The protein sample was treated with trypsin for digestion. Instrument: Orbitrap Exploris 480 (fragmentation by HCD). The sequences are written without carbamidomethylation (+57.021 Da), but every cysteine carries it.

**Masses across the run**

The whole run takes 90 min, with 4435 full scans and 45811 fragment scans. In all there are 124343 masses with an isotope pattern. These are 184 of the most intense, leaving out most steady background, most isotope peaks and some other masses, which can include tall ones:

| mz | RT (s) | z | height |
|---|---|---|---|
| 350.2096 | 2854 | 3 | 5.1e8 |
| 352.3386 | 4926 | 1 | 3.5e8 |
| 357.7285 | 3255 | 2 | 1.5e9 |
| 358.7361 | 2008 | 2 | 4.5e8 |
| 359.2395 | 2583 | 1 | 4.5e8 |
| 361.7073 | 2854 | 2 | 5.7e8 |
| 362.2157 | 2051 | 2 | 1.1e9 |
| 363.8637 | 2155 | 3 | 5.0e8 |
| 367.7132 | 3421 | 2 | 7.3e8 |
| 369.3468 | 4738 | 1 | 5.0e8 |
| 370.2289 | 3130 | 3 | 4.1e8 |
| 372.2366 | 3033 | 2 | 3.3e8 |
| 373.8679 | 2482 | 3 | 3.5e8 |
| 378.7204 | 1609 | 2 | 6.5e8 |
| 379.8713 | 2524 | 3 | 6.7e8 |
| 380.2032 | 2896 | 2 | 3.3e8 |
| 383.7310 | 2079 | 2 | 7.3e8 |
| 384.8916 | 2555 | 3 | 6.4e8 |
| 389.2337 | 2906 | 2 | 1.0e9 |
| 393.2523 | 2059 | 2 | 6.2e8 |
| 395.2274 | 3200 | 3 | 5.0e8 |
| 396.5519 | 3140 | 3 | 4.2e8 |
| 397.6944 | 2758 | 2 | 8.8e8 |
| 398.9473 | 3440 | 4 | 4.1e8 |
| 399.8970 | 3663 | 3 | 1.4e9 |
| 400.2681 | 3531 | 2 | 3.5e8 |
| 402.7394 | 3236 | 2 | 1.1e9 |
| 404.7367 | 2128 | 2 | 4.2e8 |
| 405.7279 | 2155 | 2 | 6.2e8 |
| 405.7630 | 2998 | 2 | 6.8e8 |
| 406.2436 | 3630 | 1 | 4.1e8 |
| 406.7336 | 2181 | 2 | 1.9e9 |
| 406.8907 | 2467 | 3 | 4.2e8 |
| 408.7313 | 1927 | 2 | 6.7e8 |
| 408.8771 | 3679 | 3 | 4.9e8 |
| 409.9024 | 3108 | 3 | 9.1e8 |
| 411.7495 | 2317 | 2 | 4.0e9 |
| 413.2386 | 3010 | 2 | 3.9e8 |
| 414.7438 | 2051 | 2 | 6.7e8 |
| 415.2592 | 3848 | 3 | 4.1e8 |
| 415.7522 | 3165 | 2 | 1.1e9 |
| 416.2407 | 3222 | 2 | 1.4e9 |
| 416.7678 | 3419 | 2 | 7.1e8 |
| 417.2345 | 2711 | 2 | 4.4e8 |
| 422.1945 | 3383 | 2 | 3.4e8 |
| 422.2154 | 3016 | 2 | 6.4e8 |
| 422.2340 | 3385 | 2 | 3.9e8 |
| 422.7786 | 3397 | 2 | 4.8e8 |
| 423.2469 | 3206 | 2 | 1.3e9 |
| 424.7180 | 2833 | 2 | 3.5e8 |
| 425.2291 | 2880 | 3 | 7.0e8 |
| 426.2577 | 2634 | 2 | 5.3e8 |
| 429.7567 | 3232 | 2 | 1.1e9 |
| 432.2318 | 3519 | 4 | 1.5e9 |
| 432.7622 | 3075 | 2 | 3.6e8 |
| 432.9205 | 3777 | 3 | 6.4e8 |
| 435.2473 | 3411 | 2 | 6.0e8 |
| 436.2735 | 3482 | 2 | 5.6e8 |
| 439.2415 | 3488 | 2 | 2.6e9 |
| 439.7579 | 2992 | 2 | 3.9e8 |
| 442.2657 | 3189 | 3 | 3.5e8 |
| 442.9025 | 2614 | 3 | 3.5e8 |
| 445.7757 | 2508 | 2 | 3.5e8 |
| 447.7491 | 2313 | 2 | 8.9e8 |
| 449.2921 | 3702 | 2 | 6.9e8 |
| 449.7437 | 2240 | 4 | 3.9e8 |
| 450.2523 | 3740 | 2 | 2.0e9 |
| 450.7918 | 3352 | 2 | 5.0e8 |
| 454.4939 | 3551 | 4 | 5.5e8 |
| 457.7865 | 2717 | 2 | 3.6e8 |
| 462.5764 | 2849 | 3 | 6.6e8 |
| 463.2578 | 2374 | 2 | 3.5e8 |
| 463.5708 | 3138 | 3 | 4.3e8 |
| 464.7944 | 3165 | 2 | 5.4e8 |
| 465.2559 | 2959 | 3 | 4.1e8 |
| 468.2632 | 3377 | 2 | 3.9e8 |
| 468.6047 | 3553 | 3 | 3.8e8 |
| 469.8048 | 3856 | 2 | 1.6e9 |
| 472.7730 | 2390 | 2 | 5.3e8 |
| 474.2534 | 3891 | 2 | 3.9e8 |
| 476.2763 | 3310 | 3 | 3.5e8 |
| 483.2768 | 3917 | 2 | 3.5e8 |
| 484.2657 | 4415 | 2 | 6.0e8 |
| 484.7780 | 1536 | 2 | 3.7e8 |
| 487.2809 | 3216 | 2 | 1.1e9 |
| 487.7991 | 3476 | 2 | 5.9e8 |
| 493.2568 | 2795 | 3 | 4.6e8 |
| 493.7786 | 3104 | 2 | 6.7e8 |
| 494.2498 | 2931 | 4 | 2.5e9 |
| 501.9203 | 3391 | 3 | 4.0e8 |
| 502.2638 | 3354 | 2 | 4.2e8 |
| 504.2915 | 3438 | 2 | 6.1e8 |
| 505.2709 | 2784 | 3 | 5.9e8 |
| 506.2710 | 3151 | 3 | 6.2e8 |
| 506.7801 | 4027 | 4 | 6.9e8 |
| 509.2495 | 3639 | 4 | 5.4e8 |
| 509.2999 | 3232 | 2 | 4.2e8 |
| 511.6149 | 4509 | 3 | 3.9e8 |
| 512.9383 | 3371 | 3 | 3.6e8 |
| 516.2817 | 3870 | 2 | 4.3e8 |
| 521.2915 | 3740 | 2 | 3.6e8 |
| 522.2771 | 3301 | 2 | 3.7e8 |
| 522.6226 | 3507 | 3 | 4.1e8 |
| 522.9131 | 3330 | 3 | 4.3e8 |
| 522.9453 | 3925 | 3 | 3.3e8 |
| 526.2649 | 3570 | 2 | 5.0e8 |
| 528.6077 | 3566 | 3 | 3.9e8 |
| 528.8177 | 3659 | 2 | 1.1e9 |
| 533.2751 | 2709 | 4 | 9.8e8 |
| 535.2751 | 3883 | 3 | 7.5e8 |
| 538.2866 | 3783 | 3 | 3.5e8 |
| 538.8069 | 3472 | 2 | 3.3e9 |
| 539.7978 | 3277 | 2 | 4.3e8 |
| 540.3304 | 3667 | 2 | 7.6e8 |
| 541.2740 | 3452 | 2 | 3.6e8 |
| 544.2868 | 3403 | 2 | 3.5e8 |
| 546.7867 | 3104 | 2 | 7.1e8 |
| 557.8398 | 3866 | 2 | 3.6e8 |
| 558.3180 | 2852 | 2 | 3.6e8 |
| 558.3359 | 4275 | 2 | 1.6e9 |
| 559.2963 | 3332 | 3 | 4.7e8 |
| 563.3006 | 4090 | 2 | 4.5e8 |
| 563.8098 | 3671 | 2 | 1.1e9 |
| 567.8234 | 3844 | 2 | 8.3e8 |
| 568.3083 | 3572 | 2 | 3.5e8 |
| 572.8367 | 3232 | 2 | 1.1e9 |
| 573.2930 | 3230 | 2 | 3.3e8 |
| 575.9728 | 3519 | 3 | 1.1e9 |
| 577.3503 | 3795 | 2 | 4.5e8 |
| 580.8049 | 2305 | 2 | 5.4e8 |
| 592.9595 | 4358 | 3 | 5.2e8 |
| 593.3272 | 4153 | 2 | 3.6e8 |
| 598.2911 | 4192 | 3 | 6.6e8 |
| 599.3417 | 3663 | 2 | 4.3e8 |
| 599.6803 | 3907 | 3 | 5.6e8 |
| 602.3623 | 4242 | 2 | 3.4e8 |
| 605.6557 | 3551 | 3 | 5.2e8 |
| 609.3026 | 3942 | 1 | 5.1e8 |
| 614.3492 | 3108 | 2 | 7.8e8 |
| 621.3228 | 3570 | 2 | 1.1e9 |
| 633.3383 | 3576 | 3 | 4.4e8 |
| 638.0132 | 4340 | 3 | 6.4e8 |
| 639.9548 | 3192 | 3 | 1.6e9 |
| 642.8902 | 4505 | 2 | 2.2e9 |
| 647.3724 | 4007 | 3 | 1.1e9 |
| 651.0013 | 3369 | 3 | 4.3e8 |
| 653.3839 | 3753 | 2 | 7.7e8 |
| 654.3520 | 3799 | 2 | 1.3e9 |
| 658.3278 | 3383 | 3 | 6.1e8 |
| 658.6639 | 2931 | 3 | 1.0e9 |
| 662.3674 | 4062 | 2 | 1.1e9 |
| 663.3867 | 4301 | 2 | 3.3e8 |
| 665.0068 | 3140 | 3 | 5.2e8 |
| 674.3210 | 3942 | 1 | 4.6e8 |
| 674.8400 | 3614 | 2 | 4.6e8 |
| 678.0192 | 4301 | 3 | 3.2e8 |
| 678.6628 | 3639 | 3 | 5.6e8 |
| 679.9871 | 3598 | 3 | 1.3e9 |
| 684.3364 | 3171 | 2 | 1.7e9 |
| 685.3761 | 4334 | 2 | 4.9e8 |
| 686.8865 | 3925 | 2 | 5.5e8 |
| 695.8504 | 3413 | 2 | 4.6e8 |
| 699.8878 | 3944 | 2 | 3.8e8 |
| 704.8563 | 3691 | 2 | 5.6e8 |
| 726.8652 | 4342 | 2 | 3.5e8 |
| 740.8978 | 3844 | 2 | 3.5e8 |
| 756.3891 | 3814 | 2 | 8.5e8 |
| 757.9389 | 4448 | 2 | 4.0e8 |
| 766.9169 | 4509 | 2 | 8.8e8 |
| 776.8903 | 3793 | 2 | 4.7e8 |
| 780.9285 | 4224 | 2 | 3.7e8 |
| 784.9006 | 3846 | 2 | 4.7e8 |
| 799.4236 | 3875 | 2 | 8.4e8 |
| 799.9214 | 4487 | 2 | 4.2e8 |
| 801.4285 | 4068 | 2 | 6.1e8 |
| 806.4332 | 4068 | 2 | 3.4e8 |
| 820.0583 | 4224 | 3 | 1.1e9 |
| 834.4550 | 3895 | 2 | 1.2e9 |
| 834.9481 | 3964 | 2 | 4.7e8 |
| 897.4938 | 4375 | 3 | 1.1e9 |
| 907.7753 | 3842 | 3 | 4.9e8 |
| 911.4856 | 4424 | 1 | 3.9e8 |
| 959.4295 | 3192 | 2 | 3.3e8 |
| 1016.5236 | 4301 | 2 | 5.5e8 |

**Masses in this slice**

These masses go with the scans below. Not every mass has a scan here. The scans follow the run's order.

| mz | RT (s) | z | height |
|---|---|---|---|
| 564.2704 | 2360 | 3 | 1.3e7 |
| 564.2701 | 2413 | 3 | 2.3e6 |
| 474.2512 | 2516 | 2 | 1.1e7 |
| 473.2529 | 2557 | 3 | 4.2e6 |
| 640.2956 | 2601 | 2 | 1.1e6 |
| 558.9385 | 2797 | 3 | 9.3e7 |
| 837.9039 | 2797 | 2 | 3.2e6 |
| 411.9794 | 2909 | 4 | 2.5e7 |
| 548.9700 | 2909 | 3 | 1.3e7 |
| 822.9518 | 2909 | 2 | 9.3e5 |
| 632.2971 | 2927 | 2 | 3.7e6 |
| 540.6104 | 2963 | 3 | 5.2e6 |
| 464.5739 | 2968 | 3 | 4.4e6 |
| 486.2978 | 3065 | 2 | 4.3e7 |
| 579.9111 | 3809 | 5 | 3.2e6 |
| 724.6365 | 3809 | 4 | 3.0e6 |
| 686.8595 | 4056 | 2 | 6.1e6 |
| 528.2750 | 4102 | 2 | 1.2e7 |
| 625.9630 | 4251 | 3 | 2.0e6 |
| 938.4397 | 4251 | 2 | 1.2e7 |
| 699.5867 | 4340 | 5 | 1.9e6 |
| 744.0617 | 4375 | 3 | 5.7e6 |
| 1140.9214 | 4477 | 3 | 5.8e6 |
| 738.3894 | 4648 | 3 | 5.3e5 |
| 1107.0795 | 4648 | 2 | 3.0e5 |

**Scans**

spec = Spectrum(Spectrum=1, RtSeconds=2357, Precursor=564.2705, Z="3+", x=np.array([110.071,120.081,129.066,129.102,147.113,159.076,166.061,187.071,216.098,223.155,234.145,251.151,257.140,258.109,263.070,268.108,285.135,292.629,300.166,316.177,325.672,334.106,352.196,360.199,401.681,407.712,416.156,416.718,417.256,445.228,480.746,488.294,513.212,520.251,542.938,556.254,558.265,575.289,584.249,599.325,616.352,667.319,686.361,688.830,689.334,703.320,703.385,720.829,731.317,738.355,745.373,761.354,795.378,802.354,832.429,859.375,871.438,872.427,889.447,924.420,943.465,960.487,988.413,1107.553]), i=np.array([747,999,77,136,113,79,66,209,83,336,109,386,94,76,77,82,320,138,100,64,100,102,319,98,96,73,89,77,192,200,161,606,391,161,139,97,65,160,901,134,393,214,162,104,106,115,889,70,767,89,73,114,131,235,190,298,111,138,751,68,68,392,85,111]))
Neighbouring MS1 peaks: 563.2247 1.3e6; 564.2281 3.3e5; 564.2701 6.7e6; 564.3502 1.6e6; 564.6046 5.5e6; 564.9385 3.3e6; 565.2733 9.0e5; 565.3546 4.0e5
Interpretation: HLM(ox)DAFAGESQANRK (99%)
Labelled peaks:
110.071	H immonium
120.081	F immonium
129.066	int(AG)
129.102	y1-18
147.113	y1
159.076	int(DA-28)
187.071	int(DA)
216.098	int(SQ)
223.155	a2
251.151	b2
258.109	int(AGE)
263.070	int(M(ox)D)
292.629	b5(2+)
300.166	y5-17(2+)
334.106	int(M(ox)DA)
352.196	y6(2+)
401.681	b7(2+)
407.712	y7-18(2+)
416.718	y7(2+)
417.256	y3
445.228	y8(2+)
480.746	y9(2+)
488.294	y4
513.212	b4
520.251	b5-64
542.938	parent-64(3+)
556.254	a5
558.265	parent-18(3+)
584.249	b5
599.325	y5-17
616.352	y5
667.319	b6-64
686.361	y6-17
688.830	y13-64(2+)
689.334	y13-64(2+) iso1
703.320	a6
703.385	y6
720.829	y13(2+)
731.317	b6
738.355	b7-64
795.378	b8-64
802.354	b7
832.429	y7
859.375	b8
871.438	y8-18
872.427	y8-17
889.447	y8
924.420	b9-64
943.465	y9-17
960.487	y9
988.413	b9
1107.553	y10

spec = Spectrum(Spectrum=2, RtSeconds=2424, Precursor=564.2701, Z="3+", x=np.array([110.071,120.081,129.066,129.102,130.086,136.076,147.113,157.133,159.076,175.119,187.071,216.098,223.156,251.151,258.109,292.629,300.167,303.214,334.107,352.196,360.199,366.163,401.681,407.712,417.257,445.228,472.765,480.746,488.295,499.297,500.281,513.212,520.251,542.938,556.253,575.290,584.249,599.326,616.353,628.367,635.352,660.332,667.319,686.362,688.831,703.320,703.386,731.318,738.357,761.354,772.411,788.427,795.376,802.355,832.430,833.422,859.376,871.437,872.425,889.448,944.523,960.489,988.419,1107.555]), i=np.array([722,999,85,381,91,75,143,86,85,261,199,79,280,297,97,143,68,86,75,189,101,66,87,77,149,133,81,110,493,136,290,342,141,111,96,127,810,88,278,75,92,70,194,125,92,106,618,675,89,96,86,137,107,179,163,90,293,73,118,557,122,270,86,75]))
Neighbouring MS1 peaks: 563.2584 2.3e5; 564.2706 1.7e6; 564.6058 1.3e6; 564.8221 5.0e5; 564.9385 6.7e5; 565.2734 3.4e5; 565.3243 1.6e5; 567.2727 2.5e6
Same precursor as scan 1. The peaks in common include scan 1's y6, y6(2+), y7, y8, y8(2+), y9, y9(2+) and y10.
Interpretation: HLM(ox)DAFAGESQANRK (99%)
Labelled peaks:
110.071	H immonium
120.081	F immonium
129.066	int(AG)
129.102	y1-18
130.086	y1-17
147.113	y1
159.076	int(DA-28)
187.071	int(DA)
216.098	int(SQ)
223.156	a2
251.151	b2
258.109	int(AGE)
292.629	b5(2+)
300.167	y5-17(2+)
303.214	y2
334.107	int(M(ox)DA)
352.196	y6(2+)
366.163	b6(2+)
401.681	b7(2+)
407.712	y7-18(2+)
417.257	y3
445.228	y8(2+)
480.746	y9(2+)
488.295	y4
513.212	b4
520.251	b5-64
542.938	parent-64(3+)
556.253	a5
584.249	b5
599.326	y5-17
616.353	y5
667.319	b6-64
686.362	y6-17
703.320	a6
703.386	y6
731.318	b6
738.357	b7-64
795.376	b8-64
802.355	b7
832.430	y7
859.376	b8
871.437	y8-18
872.425	y8-17
889.448	y8
960.489	y9
988.419	b9
1107.555	y10

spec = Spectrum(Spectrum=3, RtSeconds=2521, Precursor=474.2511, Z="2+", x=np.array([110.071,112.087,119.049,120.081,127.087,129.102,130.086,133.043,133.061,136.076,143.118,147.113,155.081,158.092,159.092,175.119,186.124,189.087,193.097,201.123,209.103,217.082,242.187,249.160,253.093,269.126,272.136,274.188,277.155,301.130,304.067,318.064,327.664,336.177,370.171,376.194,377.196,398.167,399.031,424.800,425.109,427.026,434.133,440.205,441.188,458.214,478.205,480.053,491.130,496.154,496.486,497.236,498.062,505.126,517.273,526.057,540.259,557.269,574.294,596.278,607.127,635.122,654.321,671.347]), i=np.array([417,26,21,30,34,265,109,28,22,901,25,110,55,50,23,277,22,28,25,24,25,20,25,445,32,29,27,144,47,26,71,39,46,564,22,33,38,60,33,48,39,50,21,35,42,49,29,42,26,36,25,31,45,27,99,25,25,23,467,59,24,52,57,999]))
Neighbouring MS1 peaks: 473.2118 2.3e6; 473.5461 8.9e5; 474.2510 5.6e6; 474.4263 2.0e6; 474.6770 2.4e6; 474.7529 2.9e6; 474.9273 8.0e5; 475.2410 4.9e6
Interpretation: LYPGNEVR (95%)
Labelled peaks:
112.087	R-17 immonium
127.087	int(PG-28)
136.076	Y immonium
155.081	int(PG)
158.092	y1-17
175.119	y1
249.160	a2
269.126	int(PGN)
274.188	y2
277.155	b2
327.664	y6-17(2+)
336.177	y6(2+)
398.167	int(PGNE)
497.236	int(PGNEV)
517.273	y4
557.269	y5-17
574.294	y5
654.321	y6-17
671.347	y6

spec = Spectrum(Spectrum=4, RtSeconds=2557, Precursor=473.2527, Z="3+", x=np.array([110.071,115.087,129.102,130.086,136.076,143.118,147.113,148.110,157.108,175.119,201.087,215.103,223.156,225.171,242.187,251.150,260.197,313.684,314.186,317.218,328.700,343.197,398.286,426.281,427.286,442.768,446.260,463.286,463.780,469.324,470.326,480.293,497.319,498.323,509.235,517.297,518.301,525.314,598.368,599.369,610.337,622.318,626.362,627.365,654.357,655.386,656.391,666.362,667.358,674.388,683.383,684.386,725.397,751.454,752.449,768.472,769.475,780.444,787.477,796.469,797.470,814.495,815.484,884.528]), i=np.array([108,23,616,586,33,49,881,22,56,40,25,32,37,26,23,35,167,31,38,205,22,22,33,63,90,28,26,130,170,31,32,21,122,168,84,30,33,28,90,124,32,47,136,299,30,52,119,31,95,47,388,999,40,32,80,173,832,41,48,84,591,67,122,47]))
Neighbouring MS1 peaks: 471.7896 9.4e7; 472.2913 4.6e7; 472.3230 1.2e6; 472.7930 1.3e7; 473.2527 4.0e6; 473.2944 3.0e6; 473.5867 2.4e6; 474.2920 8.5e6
Interpretation: HIEEIAAEHQLK (99%)
Labelled peaks:
110.071	H immonium
129.102	y1-18
130.086	y1-17
147.113	y1
223.156	a2
242.187	y2-18
251.150	b2
260.197	y2
446.260	y8-18(2+)
509.235	b4
525.314	y4
622.318	b5
654.357	y5
725.397	y6

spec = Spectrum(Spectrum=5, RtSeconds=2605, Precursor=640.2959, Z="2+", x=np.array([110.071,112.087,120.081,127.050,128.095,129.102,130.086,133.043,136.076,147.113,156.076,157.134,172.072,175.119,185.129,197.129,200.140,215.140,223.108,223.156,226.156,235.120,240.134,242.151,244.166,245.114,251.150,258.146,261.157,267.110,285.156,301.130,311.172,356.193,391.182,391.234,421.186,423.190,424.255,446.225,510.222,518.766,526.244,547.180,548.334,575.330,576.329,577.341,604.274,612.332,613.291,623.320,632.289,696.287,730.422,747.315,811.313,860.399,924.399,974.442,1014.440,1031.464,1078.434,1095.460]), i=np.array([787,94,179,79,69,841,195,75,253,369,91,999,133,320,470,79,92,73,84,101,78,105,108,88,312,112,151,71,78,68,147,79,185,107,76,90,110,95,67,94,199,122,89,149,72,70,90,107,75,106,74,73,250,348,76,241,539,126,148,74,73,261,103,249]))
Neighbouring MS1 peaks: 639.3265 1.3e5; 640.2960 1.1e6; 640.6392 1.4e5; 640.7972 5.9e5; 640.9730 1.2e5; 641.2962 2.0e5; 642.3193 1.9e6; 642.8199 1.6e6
Interpretation: ALGNLDGESM(ox)EK (99%)
Labelled peaks:
129.102	y1-18
130.086	y1-17
147.113	y1
157.134	a2
185.129	b2
242.151	b3
258.146	y2-18
285.156	int(LGN)
356.193	b4
423.190	y3
446.225	y4-64
510.222	y4
623.320	b7-18
632.289	y6-64
696.287	y6
747.315	y7-64
811.313	y7
860.399	y8-64
924.399	y8
974.442	y9-64
1031.464	y10-64
1078.434	y10-17
1095.460	y10

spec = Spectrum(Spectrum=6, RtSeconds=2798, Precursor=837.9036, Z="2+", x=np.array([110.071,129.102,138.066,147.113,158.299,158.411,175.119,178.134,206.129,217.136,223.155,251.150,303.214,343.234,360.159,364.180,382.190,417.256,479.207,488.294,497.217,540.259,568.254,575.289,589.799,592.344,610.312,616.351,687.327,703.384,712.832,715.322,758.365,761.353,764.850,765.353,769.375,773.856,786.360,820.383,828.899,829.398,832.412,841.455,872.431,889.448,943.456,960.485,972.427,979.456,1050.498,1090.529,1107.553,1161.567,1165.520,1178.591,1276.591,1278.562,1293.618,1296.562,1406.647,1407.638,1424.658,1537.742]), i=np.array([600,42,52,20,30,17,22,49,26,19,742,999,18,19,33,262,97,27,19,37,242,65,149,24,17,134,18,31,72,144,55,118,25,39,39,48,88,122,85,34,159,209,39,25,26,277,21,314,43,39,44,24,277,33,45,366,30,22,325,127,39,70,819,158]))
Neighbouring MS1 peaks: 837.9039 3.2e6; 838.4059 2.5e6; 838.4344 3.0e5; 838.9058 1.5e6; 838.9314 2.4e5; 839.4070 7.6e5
Relative to scan 2, the neutral mass is about 16.00 Da lighter. Shared peaks include scan 2's y2, y3, y4, y5, y6, y8, y9 and y10. Shifted by that mass: that scan's b4 to 497.217, b5 to 568.254, b6 to 715.322, b7 to 786.360, b9 to 972.427.
Interpretation: HLMDAFAGESQANRK (99%)
Labelled peaks:
110.071	H immonium
129.102	y1-18
147.113	y1
223.155	a2
251.150	b2
303.214	y2
360.159	int(LMD)
364.180	b3-18
382.190	b3
417.256	y3
479.207	b4-18
488.294	y4
497.217	b4
540.259	a5
568.254	b5
589.799	y11(2+)
616.351	y5
687.327	a6
703.384	y6
712.832	y13(2+)
715.322	b6
758.365	a7
764.850	b14(2+)
765.353	b14(2+) iso1
769.375	y14(2+)
786.360	b7
828.899	parent-18(2+)
829.398	parent-17(2+)
889.448	y8
943.456	y9-17
960.485	y9
972.427	b9
1090.529	y10-17
1107.553	y10
1161.567	y11-17
1178.591	y11
1276.591	y12-17
1293.618	y12
1406.647	y13-18
1407.638	y13-17
1424.658	y13
1537.742	y14

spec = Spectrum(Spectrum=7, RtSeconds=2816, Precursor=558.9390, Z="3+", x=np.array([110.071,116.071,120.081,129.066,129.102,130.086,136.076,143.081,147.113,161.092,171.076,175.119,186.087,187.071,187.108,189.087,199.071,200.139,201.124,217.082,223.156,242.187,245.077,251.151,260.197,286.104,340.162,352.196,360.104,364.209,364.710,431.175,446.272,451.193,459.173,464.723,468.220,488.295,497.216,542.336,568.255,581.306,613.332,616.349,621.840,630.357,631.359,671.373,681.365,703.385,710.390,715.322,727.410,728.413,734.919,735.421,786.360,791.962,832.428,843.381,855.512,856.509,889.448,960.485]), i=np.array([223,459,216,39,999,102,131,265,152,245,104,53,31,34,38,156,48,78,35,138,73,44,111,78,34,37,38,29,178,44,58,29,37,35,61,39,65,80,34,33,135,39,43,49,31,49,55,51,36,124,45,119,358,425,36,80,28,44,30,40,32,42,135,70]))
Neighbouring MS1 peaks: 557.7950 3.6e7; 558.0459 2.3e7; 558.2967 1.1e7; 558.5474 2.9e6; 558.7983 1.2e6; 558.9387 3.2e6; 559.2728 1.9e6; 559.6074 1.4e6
The same neutral mass as scan 6, in a different charge state and at about the same time. Recurring here: that scan's b6, b7, y1, y4, y5, y6, y8 and y9.
Interpretation: HLMDAFAGESQANRK (99%)
Labelled peaks:
110.071	H immonium
120.081	F immonium
129.102	y1-18
130.086	y1-17
147.113	y1
223.156	a2
251.151	b2
352.196	y6(2+)
488.295	y4
497.216	b4
568.255	b5
616.349	y5
703.385	y6
715.322	b6
786.360	b7
832.428	y7
843.381	b8
889.448	y8
960.485	y9

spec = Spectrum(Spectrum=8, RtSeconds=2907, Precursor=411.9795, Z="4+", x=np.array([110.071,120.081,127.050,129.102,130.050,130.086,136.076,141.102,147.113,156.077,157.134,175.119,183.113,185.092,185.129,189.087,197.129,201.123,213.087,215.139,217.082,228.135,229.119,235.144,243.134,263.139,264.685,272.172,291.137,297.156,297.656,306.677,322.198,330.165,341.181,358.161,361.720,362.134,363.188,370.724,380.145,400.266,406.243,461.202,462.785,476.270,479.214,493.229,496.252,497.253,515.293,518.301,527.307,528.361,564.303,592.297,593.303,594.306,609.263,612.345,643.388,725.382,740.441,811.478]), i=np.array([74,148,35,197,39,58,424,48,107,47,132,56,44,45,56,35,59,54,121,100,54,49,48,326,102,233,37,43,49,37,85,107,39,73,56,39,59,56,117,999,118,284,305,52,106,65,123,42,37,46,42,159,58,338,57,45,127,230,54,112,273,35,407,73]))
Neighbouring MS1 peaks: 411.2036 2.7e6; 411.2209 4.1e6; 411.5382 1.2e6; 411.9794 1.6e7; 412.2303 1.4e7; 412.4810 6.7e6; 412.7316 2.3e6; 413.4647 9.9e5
Interpretation: VYTDLELAPDKPRK (99%)
Labelled peaks:
129.102	y1-18
130.086	y1-17
136.076	Y immonium
147.113	y1
157.134	int(LA-28)
185.092	int(PD-28)
185.129	int(LA)
189.087	int(TD-28)
201.123	int(DL-28)
213.087	int(PD)
215.139	int(LE-28)
217.082	int(TD)
229.119	int(DL)
235.144	a2
243.134	int(LE)
263.139	b2
264.685	y4(2+)
322.198	y5(2+)
330.165	int(TDL)
341.181	int(PDK)
358.161	int(DLE)
361.720	y6-18(2+)
362.134	int(YTD-18)
370.724	y6(2+)
380.145	int(YTD)
400.266	y3
406.243	y7(2+)
461.202	b4-18
462.785	y8(2+)
479.214	b4
493.229	int(YTDL)
518.301	y9-18(2+)
527.307	y9(2+)
528.361	y4
564.303	a5
592.297	b5
643.388	y5
740.441	y6
811.478	y7

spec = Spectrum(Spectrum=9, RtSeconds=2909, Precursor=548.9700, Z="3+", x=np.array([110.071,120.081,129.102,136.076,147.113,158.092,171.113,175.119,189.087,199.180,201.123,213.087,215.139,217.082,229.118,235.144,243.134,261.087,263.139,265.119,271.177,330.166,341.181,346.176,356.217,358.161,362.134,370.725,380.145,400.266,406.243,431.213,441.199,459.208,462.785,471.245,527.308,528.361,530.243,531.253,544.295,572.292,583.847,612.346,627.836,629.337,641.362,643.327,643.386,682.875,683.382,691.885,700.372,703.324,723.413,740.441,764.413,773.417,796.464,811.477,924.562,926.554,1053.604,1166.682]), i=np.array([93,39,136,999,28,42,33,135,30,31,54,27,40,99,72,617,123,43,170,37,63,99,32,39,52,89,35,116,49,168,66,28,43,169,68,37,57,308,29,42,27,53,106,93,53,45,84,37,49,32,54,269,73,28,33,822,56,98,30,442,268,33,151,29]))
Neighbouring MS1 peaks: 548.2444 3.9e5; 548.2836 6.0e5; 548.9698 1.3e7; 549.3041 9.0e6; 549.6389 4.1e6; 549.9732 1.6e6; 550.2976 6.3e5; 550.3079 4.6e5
Same neutral mass as scan 8, in a different charge state and at about the same time. Shared peaks include that scan's y4, y5, y6, y6(2+), y7, y7(2+), y8(2+) and y9(2+).
Interpretation: VYTDLELAPDKPRK (99%)
Labelled peaks:
129.102	y1-18
136.076	Y immonium
147.113	y1
189.087	int(TD-28)
201.123	int(DL-28)
213.087	int(PD)
215.139	int(LE-28)
217.082	int(TD)
229.118	int(DL)
235.144	a2
243.134	int(LE)
263.139	b2
265.119	int(YT)
330.166	int(TDL)
341.181	int(PDK)
346.176	b3-18
356.217	int(LEL)
358.161	int(DLE)
362.134	int(YTD-18)
370.725	y6(2+)
380.145	int(YTD)
400.266	y3
406.243	y7(2+)
459.208	int(TDLE)
462.785	y8(2+)
471.245	int(DLEL)
527.308	y9(2+)
528.361	y4
583.847	y10(2+)
641.362	y11(2+)
643.386	y5
682.875	y12-18(2+)
691.885	y12(2+)
703.324	b6-18
723.413	y6-17
740.441	y6
764.413	y13-18(2+)
773.417	y13(2+)
811.477	y7
924.562	y8
1053.604	y9
1166.682	y10

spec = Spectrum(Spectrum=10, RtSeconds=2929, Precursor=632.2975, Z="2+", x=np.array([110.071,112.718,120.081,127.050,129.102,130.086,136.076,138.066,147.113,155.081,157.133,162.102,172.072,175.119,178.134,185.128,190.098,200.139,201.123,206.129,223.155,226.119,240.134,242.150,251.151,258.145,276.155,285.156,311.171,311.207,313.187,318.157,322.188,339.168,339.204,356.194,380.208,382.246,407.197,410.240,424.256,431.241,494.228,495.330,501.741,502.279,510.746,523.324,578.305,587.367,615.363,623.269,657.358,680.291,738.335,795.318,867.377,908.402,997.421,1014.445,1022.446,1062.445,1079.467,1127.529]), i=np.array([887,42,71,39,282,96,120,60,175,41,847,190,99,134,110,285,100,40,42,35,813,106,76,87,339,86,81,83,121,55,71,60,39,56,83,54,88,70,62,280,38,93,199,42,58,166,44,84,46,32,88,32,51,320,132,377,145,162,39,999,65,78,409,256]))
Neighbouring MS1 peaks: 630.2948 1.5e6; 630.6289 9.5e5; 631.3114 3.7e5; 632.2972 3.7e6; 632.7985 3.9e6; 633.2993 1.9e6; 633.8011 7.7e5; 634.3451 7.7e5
Against scan 5, this peptide measures about 16.00 Da lighter. Recurring here: scan 5's b2, b3, b4 and y1. Moved by the same mass: that scan's y3 to 407.197, y4 to 494.228, y6 to 680.291, y7 to 795.318, y8 to 908.402.
Interpretation: ALGNLDGESMEK (99%)
Labelled peaks:
129.102	y1-18
130.086	y1-17
147.113	y1
157.133	a2
185.128	b2
242.150	b3
258.145	y2-18
276.155	y2
285.156	int(LGN)
339.168	b4-17
356.194	b4
407.197	y3
494.228	y4
623.269	y5
680.291	y6
795.318	y7
908.402	y8
1022.446	y9
1062.445	y10-17
1079.467	y10

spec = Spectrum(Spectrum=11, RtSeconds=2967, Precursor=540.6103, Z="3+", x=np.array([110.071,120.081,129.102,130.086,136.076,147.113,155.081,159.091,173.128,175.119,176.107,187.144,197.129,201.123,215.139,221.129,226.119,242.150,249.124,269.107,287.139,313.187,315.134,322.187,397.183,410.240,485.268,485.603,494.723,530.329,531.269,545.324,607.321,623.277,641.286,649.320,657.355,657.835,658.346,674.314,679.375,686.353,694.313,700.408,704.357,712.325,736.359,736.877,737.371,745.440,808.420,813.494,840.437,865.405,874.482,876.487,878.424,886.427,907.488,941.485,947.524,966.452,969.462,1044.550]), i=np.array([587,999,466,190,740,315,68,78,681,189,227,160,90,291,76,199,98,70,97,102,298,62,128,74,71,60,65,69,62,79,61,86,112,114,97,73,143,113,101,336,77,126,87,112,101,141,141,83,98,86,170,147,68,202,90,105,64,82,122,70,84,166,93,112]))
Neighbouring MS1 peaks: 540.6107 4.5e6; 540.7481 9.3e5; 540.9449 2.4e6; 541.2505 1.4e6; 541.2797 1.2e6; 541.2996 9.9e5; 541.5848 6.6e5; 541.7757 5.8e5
Interpretation: FTAQQHVYDINGVK (99%)
Labelled peaks:
110.071	H immonium
120.081	F immonium
129.102	y1-18
130.086	y1-17
136.076	Y immonium
147.113	y1
221.129	a2
249.124	b2
530.329	y5
686.353	y12(2+)
736.877	y13(2+)
808.420	y7
907.488	y8
1044.550	y9

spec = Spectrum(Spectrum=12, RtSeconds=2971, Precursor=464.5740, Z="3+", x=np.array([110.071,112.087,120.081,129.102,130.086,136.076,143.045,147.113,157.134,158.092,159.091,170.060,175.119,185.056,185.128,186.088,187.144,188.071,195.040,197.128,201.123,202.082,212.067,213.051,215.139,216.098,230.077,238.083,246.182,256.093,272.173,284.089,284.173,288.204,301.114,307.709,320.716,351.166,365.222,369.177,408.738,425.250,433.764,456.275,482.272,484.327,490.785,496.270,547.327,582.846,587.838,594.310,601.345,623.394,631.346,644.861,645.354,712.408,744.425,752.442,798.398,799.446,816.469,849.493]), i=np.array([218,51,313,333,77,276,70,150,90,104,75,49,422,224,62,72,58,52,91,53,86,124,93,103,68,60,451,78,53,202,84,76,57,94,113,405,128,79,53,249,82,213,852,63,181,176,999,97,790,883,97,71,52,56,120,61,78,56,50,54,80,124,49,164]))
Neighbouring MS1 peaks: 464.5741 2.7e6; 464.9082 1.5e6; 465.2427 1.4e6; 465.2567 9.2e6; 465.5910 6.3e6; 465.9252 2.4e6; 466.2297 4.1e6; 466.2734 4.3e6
Interpretation: ITNANYNGFLHK (90%)
Labelled peaks:
110.071	H immonium
120.081	F immonium
129.102	y1-18
130.086	y1-17
136.076	Y immonium
147.113	y1
187.144	a2
197.128	b2-18
215.139	b2
284.173	y2
601.345	y5

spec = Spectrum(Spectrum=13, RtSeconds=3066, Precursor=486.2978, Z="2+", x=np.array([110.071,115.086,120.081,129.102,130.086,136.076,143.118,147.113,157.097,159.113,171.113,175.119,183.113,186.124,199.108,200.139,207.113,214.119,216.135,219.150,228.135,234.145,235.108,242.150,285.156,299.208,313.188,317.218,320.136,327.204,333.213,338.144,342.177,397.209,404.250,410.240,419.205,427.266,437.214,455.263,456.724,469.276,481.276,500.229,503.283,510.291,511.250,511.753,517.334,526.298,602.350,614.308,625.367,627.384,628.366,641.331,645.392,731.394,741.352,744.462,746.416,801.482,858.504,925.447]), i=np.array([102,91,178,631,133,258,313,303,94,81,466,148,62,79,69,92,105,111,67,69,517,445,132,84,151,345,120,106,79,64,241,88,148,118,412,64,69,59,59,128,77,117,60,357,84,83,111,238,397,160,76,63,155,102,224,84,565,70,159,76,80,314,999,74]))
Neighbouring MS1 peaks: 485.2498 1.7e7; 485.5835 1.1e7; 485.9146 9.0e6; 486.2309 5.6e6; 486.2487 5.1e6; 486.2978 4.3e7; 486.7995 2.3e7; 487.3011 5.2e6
Interpretation: LGGVQIAVSK (99%)
Labelled peaks:
129.102	y1-18
130.086	y1-17
143.118	a2
147.113	y1
157.097	int(GV)
171.113	b2
200.139	a3
214.119	int(GGV)
216.135	y2-18
228.135	b3
234.145	y2
242.150	int(QI)
285.156	int(GVQ)
299.208	a4
313.188	int(QIA)
327.204	b4
333.213	y3
342.177	int(GGVQ)
404.250	y4
427.266	a5
455.263	b5
517.334	y5
627.384	y6-18
628.366	y6-17
645.392	y6
744.462	y7
801.482	y8
858.504	y9
Looks chimeric with: RPMDPQEVADGLK (3+), giving y3 317.218, b4 500.229, y5 503.283, y6 602.350, y7 731.394

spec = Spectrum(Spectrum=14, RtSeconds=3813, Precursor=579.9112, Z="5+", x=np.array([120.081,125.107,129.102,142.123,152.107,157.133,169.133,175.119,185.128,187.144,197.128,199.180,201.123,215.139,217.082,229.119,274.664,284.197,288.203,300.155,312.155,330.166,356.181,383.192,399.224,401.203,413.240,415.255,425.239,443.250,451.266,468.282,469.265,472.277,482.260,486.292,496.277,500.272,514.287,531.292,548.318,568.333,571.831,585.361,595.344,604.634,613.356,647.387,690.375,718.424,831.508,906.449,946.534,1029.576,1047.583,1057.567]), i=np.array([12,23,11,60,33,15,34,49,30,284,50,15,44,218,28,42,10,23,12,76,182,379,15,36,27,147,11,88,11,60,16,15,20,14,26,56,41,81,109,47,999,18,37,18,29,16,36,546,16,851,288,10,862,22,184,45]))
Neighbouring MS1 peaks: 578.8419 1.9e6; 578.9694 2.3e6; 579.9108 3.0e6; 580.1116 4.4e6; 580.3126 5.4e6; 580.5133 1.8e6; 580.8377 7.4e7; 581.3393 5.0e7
Interpretation: KHQDQRPAHWGLVEEPLALSSVLER (60%) or another sequence or form (40%)
Labelled peaks:
175.119	y1
604.634	b15(3+)
690.375	y6
906.449	b15(2+)

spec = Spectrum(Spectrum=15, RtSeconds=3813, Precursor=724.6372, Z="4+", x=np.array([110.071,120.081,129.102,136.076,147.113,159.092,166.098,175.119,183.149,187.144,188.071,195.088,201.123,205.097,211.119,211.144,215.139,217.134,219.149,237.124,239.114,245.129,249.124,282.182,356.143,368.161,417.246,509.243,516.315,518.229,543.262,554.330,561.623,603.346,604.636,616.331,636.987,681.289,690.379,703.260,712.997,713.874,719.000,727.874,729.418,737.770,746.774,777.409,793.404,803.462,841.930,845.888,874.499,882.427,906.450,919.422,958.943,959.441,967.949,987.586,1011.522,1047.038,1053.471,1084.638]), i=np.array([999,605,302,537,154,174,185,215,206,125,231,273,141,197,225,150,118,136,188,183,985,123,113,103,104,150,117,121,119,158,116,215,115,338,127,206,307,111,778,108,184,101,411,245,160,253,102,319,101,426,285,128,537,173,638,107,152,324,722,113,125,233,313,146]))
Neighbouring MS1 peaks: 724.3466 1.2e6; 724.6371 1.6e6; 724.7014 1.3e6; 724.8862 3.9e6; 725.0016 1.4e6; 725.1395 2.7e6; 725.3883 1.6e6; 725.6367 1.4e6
Interpretation: KHQDQRPAHWGLVEEPLALSSVLER (99%)
Labelled peaks:
110.071	H immonium
159.092	W immonium
175.119	y1
183.149	int(PL-28)
201.123	int(LS)
211.144	int(PL)
282.182	int(PLA)
356.143	int(EEP)
417.246	y3
509.243	b4
516.315	y4
561.623	b14(3+)
603.346	y5
604.636	b15(3+)
636.987	b16(3+)
690.379	y6
727.874	b12(2+)
777.409	b13(2+)
793.404	b6
803.462	y7
841.930	b14(2+)
874.499	y8
906.450	b15(2+)
987.586	y9
1011.522	b17(2+)
1047.038	b18(2+)
1084.638	y10

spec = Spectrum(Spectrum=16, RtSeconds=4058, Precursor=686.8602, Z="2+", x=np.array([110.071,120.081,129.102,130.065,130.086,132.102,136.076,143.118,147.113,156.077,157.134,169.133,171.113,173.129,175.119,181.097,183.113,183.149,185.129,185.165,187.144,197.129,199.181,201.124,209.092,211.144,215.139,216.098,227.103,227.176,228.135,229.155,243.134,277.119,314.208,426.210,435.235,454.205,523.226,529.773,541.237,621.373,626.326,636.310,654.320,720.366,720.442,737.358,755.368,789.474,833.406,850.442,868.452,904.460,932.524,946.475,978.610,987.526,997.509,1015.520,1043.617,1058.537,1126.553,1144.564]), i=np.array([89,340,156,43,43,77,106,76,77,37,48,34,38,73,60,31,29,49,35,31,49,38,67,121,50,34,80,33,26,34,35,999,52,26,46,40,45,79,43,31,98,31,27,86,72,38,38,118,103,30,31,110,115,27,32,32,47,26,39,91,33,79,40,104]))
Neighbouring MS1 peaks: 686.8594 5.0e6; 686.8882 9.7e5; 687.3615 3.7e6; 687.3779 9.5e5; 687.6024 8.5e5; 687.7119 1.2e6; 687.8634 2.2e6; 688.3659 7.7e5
Interpretation: SATGHSITLFEPL (99%)
Labelled peaks:
110.071	H immonium
120.081	F immonium
132.102	y1
173.129	int(SI-28)
183.113	int(SI-18)
187.144	int(IT-28)
197.129	int(IT-18)
201.124	int(SI)
209.092	int(EP-18)
211.144	y2-18
215.139	int(IT)
227.103	int(EP)
229.155	y2
277.119	int(FE)
426.210	a5
454.205	b5
523.226	b6-18
541.237	b6
626.326	a7
636.310	b7-18
654.320	b7
737.358	b8-18
755.368	b8
850.442	b9-18
868.452	b9
987.526	a10
997.509	b10-18
1015.520	b10
1126.553	b11-18
1144.564	b11

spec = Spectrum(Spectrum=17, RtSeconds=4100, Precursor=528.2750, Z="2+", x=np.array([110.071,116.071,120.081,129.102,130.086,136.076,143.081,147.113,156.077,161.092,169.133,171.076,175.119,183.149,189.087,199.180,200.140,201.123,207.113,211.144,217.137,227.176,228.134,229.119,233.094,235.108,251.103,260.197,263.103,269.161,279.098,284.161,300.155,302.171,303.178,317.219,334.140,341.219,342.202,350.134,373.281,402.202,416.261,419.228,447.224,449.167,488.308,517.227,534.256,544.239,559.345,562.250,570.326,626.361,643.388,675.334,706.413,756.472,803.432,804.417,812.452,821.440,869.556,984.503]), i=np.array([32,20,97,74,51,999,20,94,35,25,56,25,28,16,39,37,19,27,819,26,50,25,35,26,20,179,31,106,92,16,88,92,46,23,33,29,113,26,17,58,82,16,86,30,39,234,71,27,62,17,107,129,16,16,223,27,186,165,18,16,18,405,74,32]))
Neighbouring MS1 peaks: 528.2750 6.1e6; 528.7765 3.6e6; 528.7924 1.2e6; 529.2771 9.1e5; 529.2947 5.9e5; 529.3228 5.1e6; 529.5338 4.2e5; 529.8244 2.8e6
Interpretation: AYDFADLLK (99%)
Labelled peaks:
120.081	F immonium
129.102	y1-18
130.086	y1-17
136.076	Y immonium
147.113	y1
199.180	int(LL-28)
201.123	int(DL-28)
207.113	a2
227.176	int(LL)
229.119	int(DL)
235.108	b2
251.103	int(YD-28)
260.197	y2
263.103	int(DF)
279.098	int(YD)
300.155	int(ADL)
334.140	int(DFA)
342.202	int(DLL)
350.134	b3
373.281	y3
447.224	int(FADL)
449.167	int(DFAD)
488.308	y4
559.345	y5
706.413	y6
803.432	y7-18
804.417	y7-17
821.440	y7
984.503	y8

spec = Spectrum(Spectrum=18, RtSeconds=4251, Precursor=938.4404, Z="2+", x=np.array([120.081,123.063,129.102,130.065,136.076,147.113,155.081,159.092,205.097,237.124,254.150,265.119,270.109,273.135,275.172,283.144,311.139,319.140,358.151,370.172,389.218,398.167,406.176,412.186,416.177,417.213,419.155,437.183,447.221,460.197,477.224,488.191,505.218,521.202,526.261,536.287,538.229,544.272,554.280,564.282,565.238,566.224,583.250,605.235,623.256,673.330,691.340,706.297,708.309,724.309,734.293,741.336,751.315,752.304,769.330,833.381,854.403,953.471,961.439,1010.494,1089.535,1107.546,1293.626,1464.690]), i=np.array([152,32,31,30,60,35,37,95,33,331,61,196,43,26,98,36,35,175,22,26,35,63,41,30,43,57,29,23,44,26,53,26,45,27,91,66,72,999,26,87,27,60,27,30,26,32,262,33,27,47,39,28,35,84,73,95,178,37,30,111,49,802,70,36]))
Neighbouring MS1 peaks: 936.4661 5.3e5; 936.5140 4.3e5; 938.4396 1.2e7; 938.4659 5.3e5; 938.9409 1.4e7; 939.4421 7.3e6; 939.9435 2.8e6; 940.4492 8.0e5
Interpretation: TYFGNWPGVYFPGDGAK (99%)
Labelled peaks:
120.081	F immonium
129.102	y1-18
136.076	Y immonium
147.113	y1
155.081	int(PG)
159.092	W immonium
205.097	int(FG)
237.124	a2
254.150	int(PGV)
265.119	b2
270.109	int(PGD)
275.172	y3
283.144	int(YF-28)
311.139	int(YF)
319.140	int(FGN)
358.151	int(GNW)
398.167	int(PGDGA)
412.186	b3
417.213	int(PGVY)
447.221	y5
505.218	int(FGNW)
526.261	y6-18
544.272	y6
554.280	y11(2+)
564.282	int(PGVYF)
565.238	b5-18
566.224	b5-17
583.250	b5
673.330	y7-18
691.340	y7
741.336	a6
751.315	b6-18
752.304	b6-17
769.330	b6
854.403	y8
953.471	y9
1010.494	y10
1089.535	y11-18
1107.546	y11
1293.626	y12
1464.690	y14

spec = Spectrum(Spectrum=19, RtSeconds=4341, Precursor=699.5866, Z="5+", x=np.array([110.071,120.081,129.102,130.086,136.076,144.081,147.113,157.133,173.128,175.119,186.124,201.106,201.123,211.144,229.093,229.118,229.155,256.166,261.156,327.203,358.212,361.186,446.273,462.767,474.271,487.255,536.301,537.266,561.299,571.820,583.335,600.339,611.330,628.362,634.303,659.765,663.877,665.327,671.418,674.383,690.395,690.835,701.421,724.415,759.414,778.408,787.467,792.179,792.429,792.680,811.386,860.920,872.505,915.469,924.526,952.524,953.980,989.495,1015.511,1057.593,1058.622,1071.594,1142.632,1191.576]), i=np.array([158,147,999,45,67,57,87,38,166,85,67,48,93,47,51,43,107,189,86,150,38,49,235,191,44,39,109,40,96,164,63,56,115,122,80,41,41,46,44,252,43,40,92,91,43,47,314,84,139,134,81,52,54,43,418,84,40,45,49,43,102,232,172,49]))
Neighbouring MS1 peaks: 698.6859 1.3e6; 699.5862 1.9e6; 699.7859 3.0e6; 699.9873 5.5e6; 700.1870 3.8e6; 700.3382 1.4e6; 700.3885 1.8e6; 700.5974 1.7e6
Interpretation: SLKPMLGKIHTVLVAGKVGEMIFEHLQFENK (90%)
Labelled peaks:
110.071	H immonium
120.081	F immonium
129.102	y1-18
130.086	y1-17
147.113	y1
173.128	a2
201.123	b2
261.156	y2
537.266	y4
665.327	y5
701.421	b13-17(2+)
778.408	y6
811.386	y13(2+)
860.920	y14(2+)
915.469	y7
1191.576	y9

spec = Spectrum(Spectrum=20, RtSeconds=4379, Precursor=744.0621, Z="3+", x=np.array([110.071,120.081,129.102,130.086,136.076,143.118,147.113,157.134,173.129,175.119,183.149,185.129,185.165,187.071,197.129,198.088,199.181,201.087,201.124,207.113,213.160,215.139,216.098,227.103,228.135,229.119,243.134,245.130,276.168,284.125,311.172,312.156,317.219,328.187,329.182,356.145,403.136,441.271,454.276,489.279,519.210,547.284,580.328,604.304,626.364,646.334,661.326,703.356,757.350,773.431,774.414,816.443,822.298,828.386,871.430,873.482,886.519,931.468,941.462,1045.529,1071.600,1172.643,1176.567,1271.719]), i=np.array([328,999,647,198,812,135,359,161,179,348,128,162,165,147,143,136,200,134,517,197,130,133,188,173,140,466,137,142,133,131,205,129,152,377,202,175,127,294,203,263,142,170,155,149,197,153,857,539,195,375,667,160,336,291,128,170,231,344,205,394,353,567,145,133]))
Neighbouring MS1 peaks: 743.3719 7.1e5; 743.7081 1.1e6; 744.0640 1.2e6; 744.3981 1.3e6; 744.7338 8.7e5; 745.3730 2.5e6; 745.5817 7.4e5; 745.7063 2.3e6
Interpretation: QSIISEAETVTGQLFTAHGIK (99%)
Labelled peaks:
110.071	H immonium
120.081	F immonium
129.102	y1-18
130.086	y1-17
147.113	y1
198.088	b2-18
216.098	b2
311.172	b3-18
312.156	b3-17
317.219	y3
329.182	b3
454.276	y4
626.364	y6
773.431	y7
886.519	y8
941.462	b9-18
1071.600	y10
1172.643	y11
1271.719	y12

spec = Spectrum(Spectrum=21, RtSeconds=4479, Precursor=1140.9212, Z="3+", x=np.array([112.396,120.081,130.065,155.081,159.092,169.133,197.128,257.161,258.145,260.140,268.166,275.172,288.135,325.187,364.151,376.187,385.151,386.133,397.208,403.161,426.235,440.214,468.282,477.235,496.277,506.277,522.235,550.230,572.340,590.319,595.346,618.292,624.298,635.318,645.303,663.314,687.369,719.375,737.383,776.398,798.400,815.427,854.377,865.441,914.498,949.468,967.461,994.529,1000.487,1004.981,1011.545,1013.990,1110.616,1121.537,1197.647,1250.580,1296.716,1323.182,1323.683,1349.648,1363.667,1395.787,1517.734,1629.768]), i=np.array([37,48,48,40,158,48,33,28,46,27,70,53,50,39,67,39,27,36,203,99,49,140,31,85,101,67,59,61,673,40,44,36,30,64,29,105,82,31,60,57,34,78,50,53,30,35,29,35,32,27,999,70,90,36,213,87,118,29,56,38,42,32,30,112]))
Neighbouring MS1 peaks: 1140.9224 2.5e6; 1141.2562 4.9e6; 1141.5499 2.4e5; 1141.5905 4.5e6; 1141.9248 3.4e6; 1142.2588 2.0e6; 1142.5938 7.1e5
Interpretation: WTDFLISYADRFNPGLEVVSVPVQDPSIQK (99%)
Labelled peaks:
120.081	F immonium
155.081	int(PG)
159.092	W immonium
169.133	int(VP-28)
197.128	int(VP)
257.161	y2-18
258.145	y2-17
260.140	a2
268.166	int(PGL)
275.172	y2
288.135	b2
325.187	int(PVQ)
364.151	int(TDF)
376.187	int(DFL)
385.151	b3-18
397.208	int(PGLE)
403.161	b3
426.235	int(PSIQ)
440.214	int(PVQD)
477.235	int(TDFL)
496.277	int(PGLEV)
506.277	y9(2+)
522.235	a4
550.230	b4
572.340	y5
590.319	y11-18(2+)
595.346	int(PGLEVV)
624.298	int(PVQDPS)
635.318	a5
645.303	b5-18
663.314	b5
687.369	y6
776.398	b6
798.400	y7-17
815.427	y7
914.498	y8
994.529	y9-17
1004.981	b17-17(2+)
1011.545	y9
1110.616	y10
1197.647	y11
1296.716	y12
1323.182	y24(2+)
1323.683	y24(2+) iso1
1395.787	y13
1629.768	b13

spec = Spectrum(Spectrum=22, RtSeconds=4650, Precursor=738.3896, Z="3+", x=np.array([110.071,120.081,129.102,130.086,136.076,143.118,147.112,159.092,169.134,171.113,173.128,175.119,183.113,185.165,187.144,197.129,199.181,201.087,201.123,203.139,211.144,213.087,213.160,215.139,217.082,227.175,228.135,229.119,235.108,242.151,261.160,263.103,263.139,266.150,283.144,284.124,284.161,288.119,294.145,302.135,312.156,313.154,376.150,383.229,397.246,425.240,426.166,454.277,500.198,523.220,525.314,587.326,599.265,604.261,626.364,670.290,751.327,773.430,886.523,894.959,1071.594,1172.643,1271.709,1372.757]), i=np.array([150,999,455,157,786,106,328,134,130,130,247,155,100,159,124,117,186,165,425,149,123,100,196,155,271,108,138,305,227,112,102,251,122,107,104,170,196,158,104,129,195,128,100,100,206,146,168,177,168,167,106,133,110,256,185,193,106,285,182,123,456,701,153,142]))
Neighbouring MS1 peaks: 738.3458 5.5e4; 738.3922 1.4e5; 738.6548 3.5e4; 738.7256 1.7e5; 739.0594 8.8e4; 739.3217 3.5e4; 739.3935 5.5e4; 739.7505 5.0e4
Compared with scan 20, this peptide measures about 17.02 Da lighter. Shared peaks include that scan's y1, y4, y6, y7, y8, y10, y11 and y12. Shifted by that mass: that scan's b3 to 312.156.
Interpretation: (pyro)-QSIISEAETVTGQLFTAHGIK (99%)
Labelled peaks:
110.071	H immonium
120.081	F immonium
129.102	y1-18
130.086	y1-17
147.112	y1
284.124	int(AET-18)
284.161	a3
288.119	int(SEA)
294.145	b3-18
302.135	int(AET)
312.156	b3
397.246	a4
425.240	b4
454.277	y4
525.314	y5
626.364	y6
773.430	y7
886.523	y8
894.959	y17(2+)
1071.594	y10
1172.643	y11
1271.709	y12
1372.757	y13

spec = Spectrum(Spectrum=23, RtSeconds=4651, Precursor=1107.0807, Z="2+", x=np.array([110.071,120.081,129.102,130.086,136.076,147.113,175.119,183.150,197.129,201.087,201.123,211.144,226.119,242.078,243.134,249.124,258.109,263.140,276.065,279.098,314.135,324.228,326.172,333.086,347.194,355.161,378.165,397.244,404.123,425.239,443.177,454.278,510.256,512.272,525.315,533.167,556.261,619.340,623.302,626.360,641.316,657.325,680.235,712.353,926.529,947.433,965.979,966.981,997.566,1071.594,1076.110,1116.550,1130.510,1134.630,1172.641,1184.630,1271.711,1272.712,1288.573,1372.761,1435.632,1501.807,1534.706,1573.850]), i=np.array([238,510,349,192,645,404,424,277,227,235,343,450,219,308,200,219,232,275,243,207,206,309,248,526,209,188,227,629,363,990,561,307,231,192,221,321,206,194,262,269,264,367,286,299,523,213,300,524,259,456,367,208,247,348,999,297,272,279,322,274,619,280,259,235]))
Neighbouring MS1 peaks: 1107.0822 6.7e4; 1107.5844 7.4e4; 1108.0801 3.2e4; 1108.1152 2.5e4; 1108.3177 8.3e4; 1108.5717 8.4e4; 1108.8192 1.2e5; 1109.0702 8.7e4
Same neutral mass as scan 22, in a different charge state and at about the same time. The peaks in common include that scan's y1, y4, y5, y6, y10, y11, y12 and y13.
Interpretation: (pyro)-QSIISEAETVTGQLFTAHGIK (99%)
Labelled peaks:
110.071	H immonium
120.081	F immonium
129.102	y1-18
130.086	y1-17
147.113	y1
397.244	a4
425.239	b4
454.278	y4
512.272	b5
525.315	y5
623.302	b6-18
626.360	y6
641.316	b6
712.353	b7
1071.594	y10
1172.641	y11
1271.711	y12
1272.712	y12 iso1
1372.761	y13
1501.807	y14

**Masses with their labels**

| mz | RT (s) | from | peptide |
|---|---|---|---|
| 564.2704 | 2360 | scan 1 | HLM(ox)DAFAGESQANRK |
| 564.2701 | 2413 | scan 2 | HLM(ox)DAFAGESQANRK |
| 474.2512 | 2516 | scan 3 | LYPGNEVR |
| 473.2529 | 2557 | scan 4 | HIEEIAAEHQLK |
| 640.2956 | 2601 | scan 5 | ALGNLDGESM(ox)EK |
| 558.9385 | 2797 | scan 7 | HLMDAFAGESQANRK |
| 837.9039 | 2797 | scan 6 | HLMDAFAGESQANRK |
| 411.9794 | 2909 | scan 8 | VYTDLELAPDKPRK |
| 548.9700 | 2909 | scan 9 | VYTDLELAPDKPRK |
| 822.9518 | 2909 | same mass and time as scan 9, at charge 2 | VYTDLELAPDKPRK |
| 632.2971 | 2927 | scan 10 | ALGNLDGESMEK |
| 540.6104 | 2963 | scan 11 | FTAQQHVYDINGVK |
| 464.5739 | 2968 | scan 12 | ITNANYNGFLHK |
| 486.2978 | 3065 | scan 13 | LGGVQIAVSK |
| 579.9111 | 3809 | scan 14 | KHQDQRPAHWGLVEEPLALSSVLER (uncertain) |
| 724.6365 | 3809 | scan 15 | KHQDQRPAHWGLVEEPLALSSVLER |
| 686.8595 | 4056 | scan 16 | SATGHSITLFEPL |
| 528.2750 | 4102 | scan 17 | AYDFADLLK |
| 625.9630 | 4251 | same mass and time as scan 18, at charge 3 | TYFGNWPGVYFPGDGAK |
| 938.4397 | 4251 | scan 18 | TYFGNWPGVYFPGDGAK |
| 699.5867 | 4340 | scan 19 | SLKPMLGKIHTVLVAGKVGEMIFEHLQFENK |
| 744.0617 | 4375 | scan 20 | QSIISEAETVTGQLFTAHGIK |
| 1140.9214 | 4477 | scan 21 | WTDFLISYADRFNPGLEVVSVPVQDPSIQK |
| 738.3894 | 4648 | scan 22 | (pyro)-QSIISEAETVTGQLFTAHGIK |
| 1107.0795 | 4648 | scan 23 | (pyro)-QSIISEAETVTGQLFTAHGIK |